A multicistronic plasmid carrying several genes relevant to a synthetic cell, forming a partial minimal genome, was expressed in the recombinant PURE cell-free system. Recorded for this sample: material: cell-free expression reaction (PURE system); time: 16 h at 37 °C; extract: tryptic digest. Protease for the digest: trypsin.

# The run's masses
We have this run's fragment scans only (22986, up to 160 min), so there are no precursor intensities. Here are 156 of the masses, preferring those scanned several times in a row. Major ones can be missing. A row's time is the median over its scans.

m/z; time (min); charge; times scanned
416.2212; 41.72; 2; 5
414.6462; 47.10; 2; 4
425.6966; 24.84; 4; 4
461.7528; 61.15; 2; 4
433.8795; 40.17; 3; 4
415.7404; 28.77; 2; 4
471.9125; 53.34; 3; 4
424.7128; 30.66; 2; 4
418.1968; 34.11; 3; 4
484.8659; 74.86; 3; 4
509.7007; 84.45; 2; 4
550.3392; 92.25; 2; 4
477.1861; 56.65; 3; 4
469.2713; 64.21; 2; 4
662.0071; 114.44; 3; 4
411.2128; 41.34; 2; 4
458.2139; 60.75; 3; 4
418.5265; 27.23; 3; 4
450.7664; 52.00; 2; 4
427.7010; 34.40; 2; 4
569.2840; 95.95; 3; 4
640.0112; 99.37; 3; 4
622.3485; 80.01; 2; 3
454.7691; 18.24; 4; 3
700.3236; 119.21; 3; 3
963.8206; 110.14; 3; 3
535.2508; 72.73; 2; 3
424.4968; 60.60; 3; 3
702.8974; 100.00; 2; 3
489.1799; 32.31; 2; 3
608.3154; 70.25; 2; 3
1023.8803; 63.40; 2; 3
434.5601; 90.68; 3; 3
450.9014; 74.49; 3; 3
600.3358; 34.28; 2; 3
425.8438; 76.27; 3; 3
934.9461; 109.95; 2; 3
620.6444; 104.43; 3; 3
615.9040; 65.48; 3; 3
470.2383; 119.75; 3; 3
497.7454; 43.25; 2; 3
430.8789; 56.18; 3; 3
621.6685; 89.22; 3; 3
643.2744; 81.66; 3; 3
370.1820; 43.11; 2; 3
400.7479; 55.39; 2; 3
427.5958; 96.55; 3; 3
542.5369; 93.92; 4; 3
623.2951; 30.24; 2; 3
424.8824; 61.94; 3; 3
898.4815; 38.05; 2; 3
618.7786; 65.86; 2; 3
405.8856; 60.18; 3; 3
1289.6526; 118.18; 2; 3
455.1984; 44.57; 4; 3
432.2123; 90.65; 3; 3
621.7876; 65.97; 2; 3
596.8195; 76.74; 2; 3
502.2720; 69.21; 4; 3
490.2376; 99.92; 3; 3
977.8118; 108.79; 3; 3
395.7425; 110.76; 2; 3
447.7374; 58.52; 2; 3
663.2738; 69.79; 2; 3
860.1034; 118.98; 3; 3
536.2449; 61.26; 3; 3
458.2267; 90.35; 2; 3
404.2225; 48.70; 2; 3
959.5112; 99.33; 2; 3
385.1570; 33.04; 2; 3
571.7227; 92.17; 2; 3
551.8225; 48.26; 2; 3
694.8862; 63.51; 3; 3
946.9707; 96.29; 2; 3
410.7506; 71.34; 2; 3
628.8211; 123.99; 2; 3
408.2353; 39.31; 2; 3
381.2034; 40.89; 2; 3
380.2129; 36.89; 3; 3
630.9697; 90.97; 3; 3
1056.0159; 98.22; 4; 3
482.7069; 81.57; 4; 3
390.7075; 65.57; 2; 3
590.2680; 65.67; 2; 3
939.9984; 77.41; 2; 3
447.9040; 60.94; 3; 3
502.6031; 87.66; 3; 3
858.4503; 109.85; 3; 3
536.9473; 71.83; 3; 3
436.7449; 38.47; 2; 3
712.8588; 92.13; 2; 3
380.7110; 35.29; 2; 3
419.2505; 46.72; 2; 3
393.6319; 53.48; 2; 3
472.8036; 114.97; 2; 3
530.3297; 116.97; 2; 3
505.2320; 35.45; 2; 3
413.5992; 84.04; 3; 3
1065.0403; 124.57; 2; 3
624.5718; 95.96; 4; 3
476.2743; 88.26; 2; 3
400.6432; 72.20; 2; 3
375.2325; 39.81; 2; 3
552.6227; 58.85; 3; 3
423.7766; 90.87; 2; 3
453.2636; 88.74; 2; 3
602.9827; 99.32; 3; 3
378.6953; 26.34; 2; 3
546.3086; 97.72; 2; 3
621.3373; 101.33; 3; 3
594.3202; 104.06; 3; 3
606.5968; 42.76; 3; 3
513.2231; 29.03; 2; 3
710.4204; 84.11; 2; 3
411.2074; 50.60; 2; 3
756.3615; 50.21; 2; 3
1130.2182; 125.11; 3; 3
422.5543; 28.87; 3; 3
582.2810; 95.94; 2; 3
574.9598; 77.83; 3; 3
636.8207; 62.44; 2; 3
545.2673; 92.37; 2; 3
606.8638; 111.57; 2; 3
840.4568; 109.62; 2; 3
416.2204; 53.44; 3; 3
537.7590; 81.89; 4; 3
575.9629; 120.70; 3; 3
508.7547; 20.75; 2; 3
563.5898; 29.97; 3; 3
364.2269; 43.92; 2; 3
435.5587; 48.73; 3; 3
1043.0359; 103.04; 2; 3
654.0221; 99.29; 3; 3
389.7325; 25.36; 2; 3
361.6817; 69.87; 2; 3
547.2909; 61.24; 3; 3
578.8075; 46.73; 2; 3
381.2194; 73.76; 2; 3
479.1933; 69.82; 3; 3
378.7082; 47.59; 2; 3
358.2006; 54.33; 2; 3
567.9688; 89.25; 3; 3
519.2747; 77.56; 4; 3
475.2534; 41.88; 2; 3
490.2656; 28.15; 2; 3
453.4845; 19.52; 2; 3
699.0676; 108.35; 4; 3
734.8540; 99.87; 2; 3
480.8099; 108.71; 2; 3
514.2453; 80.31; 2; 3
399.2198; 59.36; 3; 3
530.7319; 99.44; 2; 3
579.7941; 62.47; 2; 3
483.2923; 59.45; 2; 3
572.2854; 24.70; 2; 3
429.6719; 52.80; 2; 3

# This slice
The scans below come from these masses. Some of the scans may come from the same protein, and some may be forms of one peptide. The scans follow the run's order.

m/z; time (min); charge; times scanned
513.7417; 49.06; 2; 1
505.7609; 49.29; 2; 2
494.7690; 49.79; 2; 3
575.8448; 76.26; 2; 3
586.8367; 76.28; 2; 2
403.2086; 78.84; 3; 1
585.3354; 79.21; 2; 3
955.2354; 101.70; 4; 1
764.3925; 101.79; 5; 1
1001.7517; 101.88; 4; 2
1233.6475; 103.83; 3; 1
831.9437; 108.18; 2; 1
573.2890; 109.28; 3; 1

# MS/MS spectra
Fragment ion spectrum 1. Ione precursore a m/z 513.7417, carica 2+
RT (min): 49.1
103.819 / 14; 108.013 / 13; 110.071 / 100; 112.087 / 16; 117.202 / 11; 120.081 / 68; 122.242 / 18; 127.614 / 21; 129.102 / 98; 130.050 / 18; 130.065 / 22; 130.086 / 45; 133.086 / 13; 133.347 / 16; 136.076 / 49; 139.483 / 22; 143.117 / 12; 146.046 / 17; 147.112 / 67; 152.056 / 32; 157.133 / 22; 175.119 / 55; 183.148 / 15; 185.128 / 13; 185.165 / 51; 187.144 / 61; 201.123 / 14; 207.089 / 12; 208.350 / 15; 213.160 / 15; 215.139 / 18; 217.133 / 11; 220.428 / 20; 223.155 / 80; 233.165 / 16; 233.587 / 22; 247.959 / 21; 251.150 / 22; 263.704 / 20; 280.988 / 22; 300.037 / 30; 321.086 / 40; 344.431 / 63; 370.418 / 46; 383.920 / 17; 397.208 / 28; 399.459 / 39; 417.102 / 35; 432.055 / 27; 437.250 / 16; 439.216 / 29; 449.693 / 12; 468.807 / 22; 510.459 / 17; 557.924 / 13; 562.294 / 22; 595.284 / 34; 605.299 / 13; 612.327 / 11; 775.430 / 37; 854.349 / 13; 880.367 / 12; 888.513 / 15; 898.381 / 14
Rank 1: no reliable match

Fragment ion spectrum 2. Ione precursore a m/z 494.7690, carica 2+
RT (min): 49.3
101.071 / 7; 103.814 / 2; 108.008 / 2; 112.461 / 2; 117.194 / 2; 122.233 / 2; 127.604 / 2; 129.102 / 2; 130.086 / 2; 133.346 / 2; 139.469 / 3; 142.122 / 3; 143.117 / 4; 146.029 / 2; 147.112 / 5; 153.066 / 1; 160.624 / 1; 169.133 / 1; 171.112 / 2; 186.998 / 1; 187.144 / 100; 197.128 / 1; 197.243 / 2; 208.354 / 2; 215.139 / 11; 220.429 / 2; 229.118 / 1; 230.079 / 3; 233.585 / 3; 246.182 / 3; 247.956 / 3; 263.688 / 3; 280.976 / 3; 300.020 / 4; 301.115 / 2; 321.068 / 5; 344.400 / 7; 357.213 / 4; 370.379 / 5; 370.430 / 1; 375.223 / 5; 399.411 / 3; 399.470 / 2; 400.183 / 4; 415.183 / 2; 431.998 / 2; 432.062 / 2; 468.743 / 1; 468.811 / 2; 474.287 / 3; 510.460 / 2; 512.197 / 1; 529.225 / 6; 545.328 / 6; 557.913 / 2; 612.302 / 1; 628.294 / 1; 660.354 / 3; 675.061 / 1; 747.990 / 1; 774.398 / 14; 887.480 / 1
Rank 1: TLNDAVEVK [firm]
Fragment ions: y1 147.112, y2 246.182, y3 375.223, y4 474.287, y5 545.328, y6 660.354, y7 774.398, y8 887.480, b2 215.139, y1-H2O 129.102, y1-NH3 130.086, y3-H2O 357.213, b2-H2O 197.128, a2 187.144, internal AV-CO 143.117, internal AV 171.112, internal VE 229.118, internal NDA 301.115, internal NDAV 400.183, internal DAVE 415.183

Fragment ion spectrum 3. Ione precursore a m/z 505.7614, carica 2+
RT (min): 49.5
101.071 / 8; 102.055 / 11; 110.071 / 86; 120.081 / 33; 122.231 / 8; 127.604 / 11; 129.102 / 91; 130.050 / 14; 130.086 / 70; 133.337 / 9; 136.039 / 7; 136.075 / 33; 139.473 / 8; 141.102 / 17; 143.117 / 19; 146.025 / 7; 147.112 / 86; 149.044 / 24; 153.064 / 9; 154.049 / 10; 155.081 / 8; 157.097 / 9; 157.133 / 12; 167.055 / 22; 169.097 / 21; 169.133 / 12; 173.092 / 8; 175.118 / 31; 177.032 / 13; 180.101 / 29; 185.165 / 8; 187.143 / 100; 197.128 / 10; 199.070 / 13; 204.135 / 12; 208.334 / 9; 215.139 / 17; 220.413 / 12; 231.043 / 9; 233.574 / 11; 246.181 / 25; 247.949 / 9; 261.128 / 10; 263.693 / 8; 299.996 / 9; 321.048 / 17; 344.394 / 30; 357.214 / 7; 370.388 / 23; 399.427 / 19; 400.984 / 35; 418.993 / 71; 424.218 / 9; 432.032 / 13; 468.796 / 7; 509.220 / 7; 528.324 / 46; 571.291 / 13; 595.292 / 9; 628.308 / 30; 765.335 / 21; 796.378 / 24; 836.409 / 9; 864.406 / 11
Rank 1: TLNDAVEVK + a sodium ion in place of a proton (+21.982 Da) (site open) [speculative]
Fragment ions: y1 147.112, y2 246.181, y7 796.378, b2 215.139, b7 765.335, b8 864.406, y1-H2O 129.102, y1-NH3 130.086, y3-H2O 357.214, b2-H2O 197.128, a2 187.143, a8 836.409, E immonium 102.055

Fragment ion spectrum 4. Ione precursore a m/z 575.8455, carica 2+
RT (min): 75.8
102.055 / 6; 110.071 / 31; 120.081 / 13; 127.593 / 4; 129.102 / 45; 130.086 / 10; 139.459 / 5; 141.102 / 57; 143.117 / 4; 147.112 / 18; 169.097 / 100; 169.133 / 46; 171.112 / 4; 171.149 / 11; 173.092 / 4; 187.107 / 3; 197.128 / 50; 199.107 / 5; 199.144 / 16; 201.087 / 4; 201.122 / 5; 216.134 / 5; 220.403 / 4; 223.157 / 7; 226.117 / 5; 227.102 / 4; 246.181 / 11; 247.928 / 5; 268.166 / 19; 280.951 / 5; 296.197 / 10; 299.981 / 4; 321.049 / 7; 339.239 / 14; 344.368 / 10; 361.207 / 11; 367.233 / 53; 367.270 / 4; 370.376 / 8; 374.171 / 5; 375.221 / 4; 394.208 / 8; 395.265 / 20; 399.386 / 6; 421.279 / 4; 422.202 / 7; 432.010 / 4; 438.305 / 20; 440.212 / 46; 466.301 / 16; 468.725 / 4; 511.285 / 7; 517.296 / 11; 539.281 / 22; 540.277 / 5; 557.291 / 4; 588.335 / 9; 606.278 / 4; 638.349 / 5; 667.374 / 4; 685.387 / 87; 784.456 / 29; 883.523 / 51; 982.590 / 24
Rank 1: APVVVPAGVDVK [firm]
Fragment ions: y1 147.112, y2 246.181, y3 361.207, y5 517.296, y6 588.335, y7 685.387, y8 784.456, y9 883.523, y10 982.590, b2 169.097, b3 268.166, b4 367.233, b5 466.301, y1-H2O 129.102, y1-NH3 130.086, y7-H2O 667.374, a2 141.102, a4 339.239, a5 438.305, internal PV-CO 169.133, internal VV-CO 171.149, internal PV 197.128, internal VV 199.144, internal PAG 226.117, internal PVV 296.197, internal PVVV 395.265, internal PAGVD 440.212, internal PAGVDV 539.281

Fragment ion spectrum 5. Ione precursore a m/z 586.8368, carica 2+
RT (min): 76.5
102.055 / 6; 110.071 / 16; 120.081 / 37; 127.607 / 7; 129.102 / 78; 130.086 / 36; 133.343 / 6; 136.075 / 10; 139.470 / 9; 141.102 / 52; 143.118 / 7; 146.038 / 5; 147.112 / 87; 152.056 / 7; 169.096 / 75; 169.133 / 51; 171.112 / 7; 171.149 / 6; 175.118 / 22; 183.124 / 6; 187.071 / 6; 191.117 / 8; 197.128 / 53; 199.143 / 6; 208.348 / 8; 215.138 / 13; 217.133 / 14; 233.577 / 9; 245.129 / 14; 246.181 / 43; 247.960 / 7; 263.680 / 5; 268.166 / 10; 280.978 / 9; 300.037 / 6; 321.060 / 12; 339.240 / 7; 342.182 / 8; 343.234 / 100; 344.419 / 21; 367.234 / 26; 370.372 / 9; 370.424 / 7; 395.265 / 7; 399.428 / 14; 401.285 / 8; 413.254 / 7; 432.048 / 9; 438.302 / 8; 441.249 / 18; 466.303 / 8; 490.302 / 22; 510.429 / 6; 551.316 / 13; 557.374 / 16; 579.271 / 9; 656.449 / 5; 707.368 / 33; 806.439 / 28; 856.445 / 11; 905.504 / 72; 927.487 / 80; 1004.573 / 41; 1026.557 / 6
Against scan 4, the neutral mass is about 21.98 Da heavier. The peaks in common include scan 4's b2, b3, b4, b5, y1 and y2. Shifted by that mass: scan 4's y7 to 707.368, y8 to 806.439, y9 to 905.504, y10 to 1004.573.
Rank 1: APVVVPAGVDVK + a sodium ion in place of a proton (+21.982 Da) (site open) [good]
Fragment ions: y1 147.112, y2 246.181, y7 707.368, y8 806.439, y9 905.504, y10 1004.573, y11 2+ 551.316, b2 169.096, b3 268.166, b4 367.234, b5 466.303, b10 927.487, b11 1026.557, y1-H2O 129.102, y1-NH3 130.086, a2 141.102, a4 339.240, internal PV-CO 169.133, internal VV-CO 171.149, internal PV 197.128, internal VV 199.143, internal PVVV 395.265

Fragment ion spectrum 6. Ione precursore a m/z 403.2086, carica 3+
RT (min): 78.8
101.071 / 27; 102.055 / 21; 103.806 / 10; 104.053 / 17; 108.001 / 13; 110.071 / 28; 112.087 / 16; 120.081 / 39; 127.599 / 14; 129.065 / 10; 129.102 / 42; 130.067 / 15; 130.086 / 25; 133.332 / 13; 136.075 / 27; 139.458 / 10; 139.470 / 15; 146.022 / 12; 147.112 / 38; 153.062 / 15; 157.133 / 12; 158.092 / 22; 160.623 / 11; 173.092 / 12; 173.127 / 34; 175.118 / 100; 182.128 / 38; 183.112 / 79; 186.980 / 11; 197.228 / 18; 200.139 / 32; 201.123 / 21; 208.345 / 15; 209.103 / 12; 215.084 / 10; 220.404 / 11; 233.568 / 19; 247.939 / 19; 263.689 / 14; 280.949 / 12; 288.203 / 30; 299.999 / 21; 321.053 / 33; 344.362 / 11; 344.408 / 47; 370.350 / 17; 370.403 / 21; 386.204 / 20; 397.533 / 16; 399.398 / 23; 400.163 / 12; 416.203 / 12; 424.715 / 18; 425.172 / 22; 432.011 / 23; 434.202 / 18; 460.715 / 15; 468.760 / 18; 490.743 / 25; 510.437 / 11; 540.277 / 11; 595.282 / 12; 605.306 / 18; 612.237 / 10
Rank 1: QVIGQVAADLR plus a calcium ion in place of two protons (+37.947 Da), site not determined [good]
Fragment ions: y1 175.118, y2 288.203, y8 2+ 434.202, y9 2+ 490.743, y10 2+ 540.277, y1-NH3 158.092, a1 101.071, a2 200.139, parent-NH3 3+ 397.533, R-NH3 immonium 112.087

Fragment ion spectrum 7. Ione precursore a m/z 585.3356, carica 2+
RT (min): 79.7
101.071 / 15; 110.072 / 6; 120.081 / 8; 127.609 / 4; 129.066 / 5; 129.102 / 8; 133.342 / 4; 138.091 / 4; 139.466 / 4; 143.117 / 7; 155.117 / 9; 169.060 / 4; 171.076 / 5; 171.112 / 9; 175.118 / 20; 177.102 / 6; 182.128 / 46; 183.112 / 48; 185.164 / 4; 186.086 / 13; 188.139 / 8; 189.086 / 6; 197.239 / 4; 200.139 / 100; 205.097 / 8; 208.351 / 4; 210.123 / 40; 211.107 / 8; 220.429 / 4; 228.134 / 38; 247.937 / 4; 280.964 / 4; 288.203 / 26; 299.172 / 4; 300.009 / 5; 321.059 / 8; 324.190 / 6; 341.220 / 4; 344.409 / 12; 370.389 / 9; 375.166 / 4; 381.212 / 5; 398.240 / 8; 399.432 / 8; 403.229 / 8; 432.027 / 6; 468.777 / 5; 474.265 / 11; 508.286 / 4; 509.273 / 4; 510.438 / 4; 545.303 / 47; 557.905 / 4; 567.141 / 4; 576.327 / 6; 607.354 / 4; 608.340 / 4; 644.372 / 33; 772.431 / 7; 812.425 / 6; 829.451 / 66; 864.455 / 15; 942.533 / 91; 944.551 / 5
Rank 1: QVIGQVAADLR [firm]
Fragment ions: y1 175.118, y2 288.203, y3 403.229, y4 474.265, y5 545.303, y6 644.372, y7 772.431, y8 829.451, y9 942.533, b2 228.134, b3 341.220, b4 398.240, y8-NH3 812.425, b2-H2O 210.123, b2-NH3 211.107, b3-NH3 324.190, b4-NH3 381.212, b5-H2O 508.286, b5-NH3 509.273, b6-H2O 607.354, b6-NH3 608.340, b9-H2O 864.455, a1 101.071, a2 200.139, parent-H2O 2+ 576.327, internal IG-CO 143.117, internal IG 171.112, internal GQ 186.086, internal IGQ 299.172

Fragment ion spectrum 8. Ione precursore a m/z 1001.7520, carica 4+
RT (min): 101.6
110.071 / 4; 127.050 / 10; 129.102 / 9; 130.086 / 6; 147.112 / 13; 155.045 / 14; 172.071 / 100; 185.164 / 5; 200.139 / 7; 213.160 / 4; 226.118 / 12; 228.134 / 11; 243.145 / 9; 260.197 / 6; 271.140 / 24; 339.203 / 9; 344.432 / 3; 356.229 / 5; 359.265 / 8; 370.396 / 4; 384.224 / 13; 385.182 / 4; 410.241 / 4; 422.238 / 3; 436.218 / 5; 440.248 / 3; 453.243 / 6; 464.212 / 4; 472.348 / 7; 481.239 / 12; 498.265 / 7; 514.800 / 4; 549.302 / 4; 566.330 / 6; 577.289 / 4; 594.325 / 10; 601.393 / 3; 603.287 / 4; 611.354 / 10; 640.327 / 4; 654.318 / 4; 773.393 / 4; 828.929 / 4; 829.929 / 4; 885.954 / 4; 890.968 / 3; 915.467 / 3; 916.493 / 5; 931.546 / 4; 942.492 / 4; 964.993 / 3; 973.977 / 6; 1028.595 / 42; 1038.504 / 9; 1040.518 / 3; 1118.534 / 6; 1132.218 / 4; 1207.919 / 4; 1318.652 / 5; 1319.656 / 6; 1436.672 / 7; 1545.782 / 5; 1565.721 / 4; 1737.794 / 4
Rank 1: GNVINLSLGFSHPVDHQLPAGITAEC(+305.07)PTQTEIVLK [tentative]
Fragment ions: y1 147.112, y2 260.197, y3 359.265, y4 472.348, y5 601.393, y8 931.546, y9 1028.595, y9 2+ 514.800, y10 1436.672, y11 1565.721, y13 1737.794, y17 2+ 1038.504, b2 172.071, b3 271.140, b4 384.224, b5 498.265, b6 611.354, b18 2+ 964.993, y1-H2O 129.102, y1-NH3 130.086, b2-NH3 155.045, b5-NH3 481.239, b6-NH3 594.325, b13-NH3 1319.656, b20-NH3 2+ 1040.518, a3 243.145, a4 356.229, internal VI-CO 185.164, internal IN-CO 200.139, internal VI 213.160, internal PAG 226.118, internal IN 228.134, internal QLP 339.203, internal QLPA 410.241, internal PAGIT 440.248, H immonium 110.071

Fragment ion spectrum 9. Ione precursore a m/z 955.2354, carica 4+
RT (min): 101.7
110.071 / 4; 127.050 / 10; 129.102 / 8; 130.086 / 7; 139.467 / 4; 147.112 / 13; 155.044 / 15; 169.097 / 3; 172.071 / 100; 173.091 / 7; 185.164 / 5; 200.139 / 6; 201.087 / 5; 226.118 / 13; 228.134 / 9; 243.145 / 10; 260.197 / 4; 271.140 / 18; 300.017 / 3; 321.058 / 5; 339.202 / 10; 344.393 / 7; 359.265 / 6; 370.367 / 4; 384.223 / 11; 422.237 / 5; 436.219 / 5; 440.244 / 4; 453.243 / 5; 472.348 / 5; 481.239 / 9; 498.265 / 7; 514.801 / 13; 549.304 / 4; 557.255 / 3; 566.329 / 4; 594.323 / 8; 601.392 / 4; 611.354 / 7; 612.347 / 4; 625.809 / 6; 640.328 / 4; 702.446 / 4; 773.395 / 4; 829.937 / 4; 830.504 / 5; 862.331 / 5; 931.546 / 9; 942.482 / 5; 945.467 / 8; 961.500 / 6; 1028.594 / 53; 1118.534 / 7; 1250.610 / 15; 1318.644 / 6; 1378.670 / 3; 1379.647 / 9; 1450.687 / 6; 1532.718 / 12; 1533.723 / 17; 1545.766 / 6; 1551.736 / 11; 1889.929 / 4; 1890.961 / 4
Rank 1: GNVINLSLGFSHPVDHQLPAGITAEC(+119.00)PTQTEIVLK [good]
Fragment ions: y1 147.112, y2 260.197, y3 359.265, y4 472.348, y5 601.392, y6 702.446, y7 830.504, y8 931.546, y9 1028.594, y9 2+ 514.801, y10 1250.610, y10 2+ 625.809, y11 1379.647, y12 1450.687, y13 1551.736, y17 1889.929, y17 2+ 945.467, b2 172.071, b3 271.140, b4 384.223, b5 498.265, b6 611.354, y1-H2O 129.102, y1-NH3 130.086, y13-H2O 1533.723, b2-NH3 155.044, b5-NH3 481.239, b6-NH3 594.323, a3 243.145, internal PA 169.097, internal TA 173.091, internal IN-CO 200.139, internal AE 201.087, internal PAG 226.118, internal IN 228.134, internal QLP 339.202, internal PTQTE 557.255, H immonium 110.071

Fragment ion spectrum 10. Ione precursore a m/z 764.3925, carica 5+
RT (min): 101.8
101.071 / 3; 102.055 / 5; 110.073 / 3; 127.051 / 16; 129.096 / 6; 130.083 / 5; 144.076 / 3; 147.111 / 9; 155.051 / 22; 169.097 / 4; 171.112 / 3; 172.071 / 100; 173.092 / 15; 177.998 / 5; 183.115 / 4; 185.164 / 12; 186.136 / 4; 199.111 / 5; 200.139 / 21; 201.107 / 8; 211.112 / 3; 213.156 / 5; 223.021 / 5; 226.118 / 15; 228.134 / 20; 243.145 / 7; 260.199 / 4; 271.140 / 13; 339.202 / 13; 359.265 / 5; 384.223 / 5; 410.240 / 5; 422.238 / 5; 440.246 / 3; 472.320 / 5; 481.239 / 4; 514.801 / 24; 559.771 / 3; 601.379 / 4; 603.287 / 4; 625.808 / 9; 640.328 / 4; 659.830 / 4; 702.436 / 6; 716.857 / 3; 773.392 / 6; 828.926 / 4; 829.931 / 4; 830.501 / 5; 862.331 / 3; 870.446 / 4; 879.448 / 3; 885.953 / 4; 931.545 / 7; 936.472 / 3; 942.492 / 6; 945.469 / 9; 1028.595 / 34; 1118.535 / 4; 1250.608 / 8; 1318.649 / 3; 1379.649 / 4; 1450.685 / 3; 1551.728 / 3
Rank 1: GNVINLSLGFSHPVDHQLPAGITAEC(+119.00)PTQTEIVLK [tentative]
Fragment ions: y1 147.111, y2 260.199, y3 359.265, y6 702.436, y7 830.501, y8 931.545, y9 1028.595, y9 2+ 514.801, y10 1250.608, y10 2+ 625.808, y11 1379.649, y12 1450.685, y13 1551.728, y17 2+ 945.469, b2 172.071, b3 271.140, b4 384.223, y17-H2O 2+ 936.472, b5-NH3 481.239, a2 144.076, a3 243.145, internal PA 169.097, internal LG 171.112, internal TA 173.092, internal IN-CO 200.139, internal PAG 226.118, internal IN 228.134, internal QLP 339.202, internal QLPA 410.240, internal PAGIT 440.246, Q immonium 101.071, E immonium 102.055, H immonium 110.073

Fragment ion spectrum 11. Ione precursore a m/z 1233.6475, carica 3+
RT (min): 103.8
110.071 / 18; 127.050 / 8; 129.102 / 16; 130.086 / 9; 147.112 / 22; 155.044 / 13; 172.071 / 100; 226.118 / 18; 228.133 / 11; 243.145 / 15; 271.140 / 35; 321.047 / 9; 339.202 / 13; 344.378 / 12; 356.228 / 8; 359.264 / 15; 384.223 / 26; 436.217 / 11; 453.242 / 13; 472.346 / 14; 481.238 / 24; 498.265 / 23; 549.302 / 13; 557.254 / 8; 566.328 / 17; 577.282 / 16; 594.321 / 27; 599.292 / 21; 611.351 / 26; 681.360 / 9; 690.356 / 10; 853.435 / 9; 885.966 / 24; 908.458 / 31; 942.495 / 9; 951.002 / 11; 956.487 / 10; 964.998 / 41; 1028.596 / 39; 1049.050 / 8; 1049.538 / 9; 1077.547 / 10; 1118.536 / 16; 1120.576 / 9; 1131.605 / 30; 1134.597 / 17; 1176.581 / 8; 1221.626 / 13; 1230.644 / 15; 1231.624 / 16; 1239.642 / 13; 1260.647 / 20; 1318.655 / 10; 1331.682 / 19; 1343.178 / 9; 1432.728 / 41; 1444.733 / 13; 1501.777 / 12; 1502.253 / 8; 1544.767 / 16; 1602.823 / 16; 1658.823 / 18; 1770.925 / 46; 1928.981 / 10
Against scan 9, the neutral mass is about 118.99 Da lighter. The peaks in common include scan 9's b3, b4, b5, b6, y1, y3, y4 and y9. Shifted by that mass: scan 9's y10 to 1131.605, y11 to 1260.647, y12 to 1331.682, y13 to 1432.728, y17 to 1770.925.
Rank 1: GNVINLSLGFSHPVDHQLPAGITAECPTQTEIVLK [firm]
Fragment ions: y1 147.112, y3 359.264, y4 472.346, y9 1028.596, y10 1131.605, y11 1260.647, y12 1331.682, y13 1432.728, y15 1602.823, y17 1770.925, y17 2+ 885.966, y23 2+ 1230.644, y27 2+ 1444.733, b2 172.071, b3 271.140, b4 384.223, b5 498.265, b6 611.351, b12 1239.642, b17 2+ 908.458, b18 1928.981, b18 2+ 964.998, b20 2+ 1049.050, b21 2+ 1077.547, y1-H2O 129.102, y1-NH3 130.086, b2-NH3 155.044, b5-NH3 481.238, b6-NH3 594.321, b7-NH3 681.360, b12-H2O 1221.626, b18-NH3 2+ 956.487, a3 243.145, a4 356.228, internal PAG 226.118, internal IN 228.133, internal QLP 339.202, internal PTQTE 557.254, internal PVDHQL 690.356, H immonium 110.071

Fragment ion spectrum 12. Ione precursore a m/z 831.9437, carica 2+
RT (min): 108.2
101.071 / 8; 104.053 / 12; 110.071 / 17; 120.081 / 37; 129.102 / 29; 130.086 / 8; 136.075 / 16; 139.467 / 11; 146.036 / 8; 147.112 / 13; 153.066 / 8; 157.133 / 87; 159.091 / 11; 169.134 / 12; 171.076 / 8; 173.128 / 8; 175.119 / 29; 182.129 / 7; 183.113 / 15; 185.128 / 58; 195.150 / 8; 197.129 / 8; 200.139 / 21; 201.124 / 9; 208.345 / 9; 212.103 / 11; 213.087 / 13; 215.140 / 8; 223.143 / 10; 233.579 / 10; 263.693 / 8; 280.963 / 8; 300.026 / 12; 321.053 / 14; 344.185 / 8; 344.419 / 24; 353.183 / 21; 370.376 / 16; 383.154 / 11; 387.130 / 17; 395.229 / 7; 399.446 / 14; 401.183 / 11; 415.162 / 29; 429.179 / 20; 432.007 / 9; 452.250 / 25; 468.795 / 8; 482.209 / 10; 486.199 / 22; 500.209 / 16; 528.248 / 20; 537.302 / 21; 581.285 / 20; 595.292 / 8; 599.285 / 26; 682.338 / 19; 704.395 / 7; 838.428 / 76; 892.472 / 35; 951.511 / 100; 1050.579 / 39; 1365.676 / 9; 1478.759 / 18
Rank 1: ALLN(-17.03)SMVIGVTEGFTK [fair]
Fragment ions: y1 147.112, y4 452.250, y5 581.285, y6 682.338, y8 838.428, y9 951.511, y10 1050.579, y13 1365.676, y14 1478.759, b2 185.128, b4 395.229, y1-H2O 129.102, y1-NH3 130.086, b6-H2O 595.292, a2 157.133, internal VT-CO 173.128, internal VT-H2O 183.113, internal VT 201.124, internal N(-17.03)SMV 415.162, internal LN(-17.03)SM 429.179, M immonium 104.053, F immonium 120.081

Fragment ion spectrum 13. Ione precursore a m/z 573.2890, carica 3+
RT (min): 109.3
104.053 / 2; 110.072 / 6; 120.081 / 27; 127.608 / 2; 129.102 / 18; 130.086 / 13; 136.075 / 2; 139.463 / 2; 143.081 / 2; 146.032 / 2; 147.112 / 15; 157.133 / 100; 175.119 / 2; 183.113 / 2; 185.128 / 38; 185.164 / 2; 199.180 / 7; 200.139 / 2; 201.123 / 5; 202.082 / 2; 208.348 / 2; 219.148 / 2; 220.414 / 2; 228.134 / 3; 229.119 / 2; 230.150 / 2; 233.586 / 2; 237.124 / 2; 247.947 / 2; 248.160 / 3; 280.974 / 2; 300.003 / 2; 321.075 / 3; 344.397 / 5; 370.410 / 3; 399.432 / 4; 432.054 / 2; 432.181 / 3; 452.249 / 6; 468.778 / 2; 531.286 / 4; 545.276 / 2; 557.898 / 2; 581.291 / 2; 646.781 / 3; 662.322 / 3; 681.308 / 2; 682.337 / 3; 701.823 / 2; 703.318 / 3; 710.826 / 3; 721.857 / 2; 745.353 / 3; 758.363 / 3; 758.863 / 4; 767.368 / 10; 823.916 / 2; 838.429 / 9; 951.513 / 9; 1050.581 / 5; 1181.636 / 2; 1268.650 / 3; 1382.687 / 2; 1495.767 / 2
Rank 1: unknown

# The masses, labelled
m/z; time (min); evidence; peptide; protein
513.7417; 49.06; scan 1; no label; -
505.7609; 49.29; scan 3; TLNDAVEVK with a sodium ion in place of a proton (+21.982 Da) (unlocalised) (only a guess); rplF, if the peptide is right
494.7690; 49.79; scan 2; TLNDAVEVK; rplF
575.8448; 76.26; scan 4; APVVVPAGVDVK; rplF
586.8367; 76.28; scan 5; APVVVPAGVDVK with a sodium ion in place of a proton (+21.982 Da) (unlocalised); rplF
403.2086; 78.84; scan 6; QVIGQVAADLR and a calcium ion in place of two protons (+37.947 Da), position not fixed by the fragments; rplF
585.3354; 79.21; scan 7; QVIGQVAADLR; rplF
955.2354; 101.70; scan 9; GNVINLSLGFSHPVDHQLPAGITAEC(+119.00)PTQTEIVLK; rplF
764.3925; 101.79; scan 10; GNVINLSLGFSHPVDHQLPAGITAEC(+119.00)PTQTEIVLK (only a guess); rplF, if the peptide is right
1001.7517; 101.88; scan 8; GNVINLSLGFSHPVDHQLPAGITAEC(+305.07)PTQTEIVLK (only a guess); rplF, if the peptide is right
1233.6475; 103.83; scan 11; GNVINLSLGFSHPVDHQLPAGITAECPTQTEIVLK; rplF
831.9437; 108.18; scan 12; ALLN(-17.03)SMVIGVTEGFTK (uncertain); rplF, if the peptide is right
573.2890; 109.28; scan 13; no label; -

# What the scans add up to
- Scans 2, 4, 5, 6, 7, 9 and 11: 4 peptides of Large ribosomal subunit protein uL6 (rplF, P0AG57, Escherichia coli). These scans cover residues 7-18, 36-44, 100-134 and 139-149 of its 177 residues. Scans 3, 8, 10 and 12 may belong here too.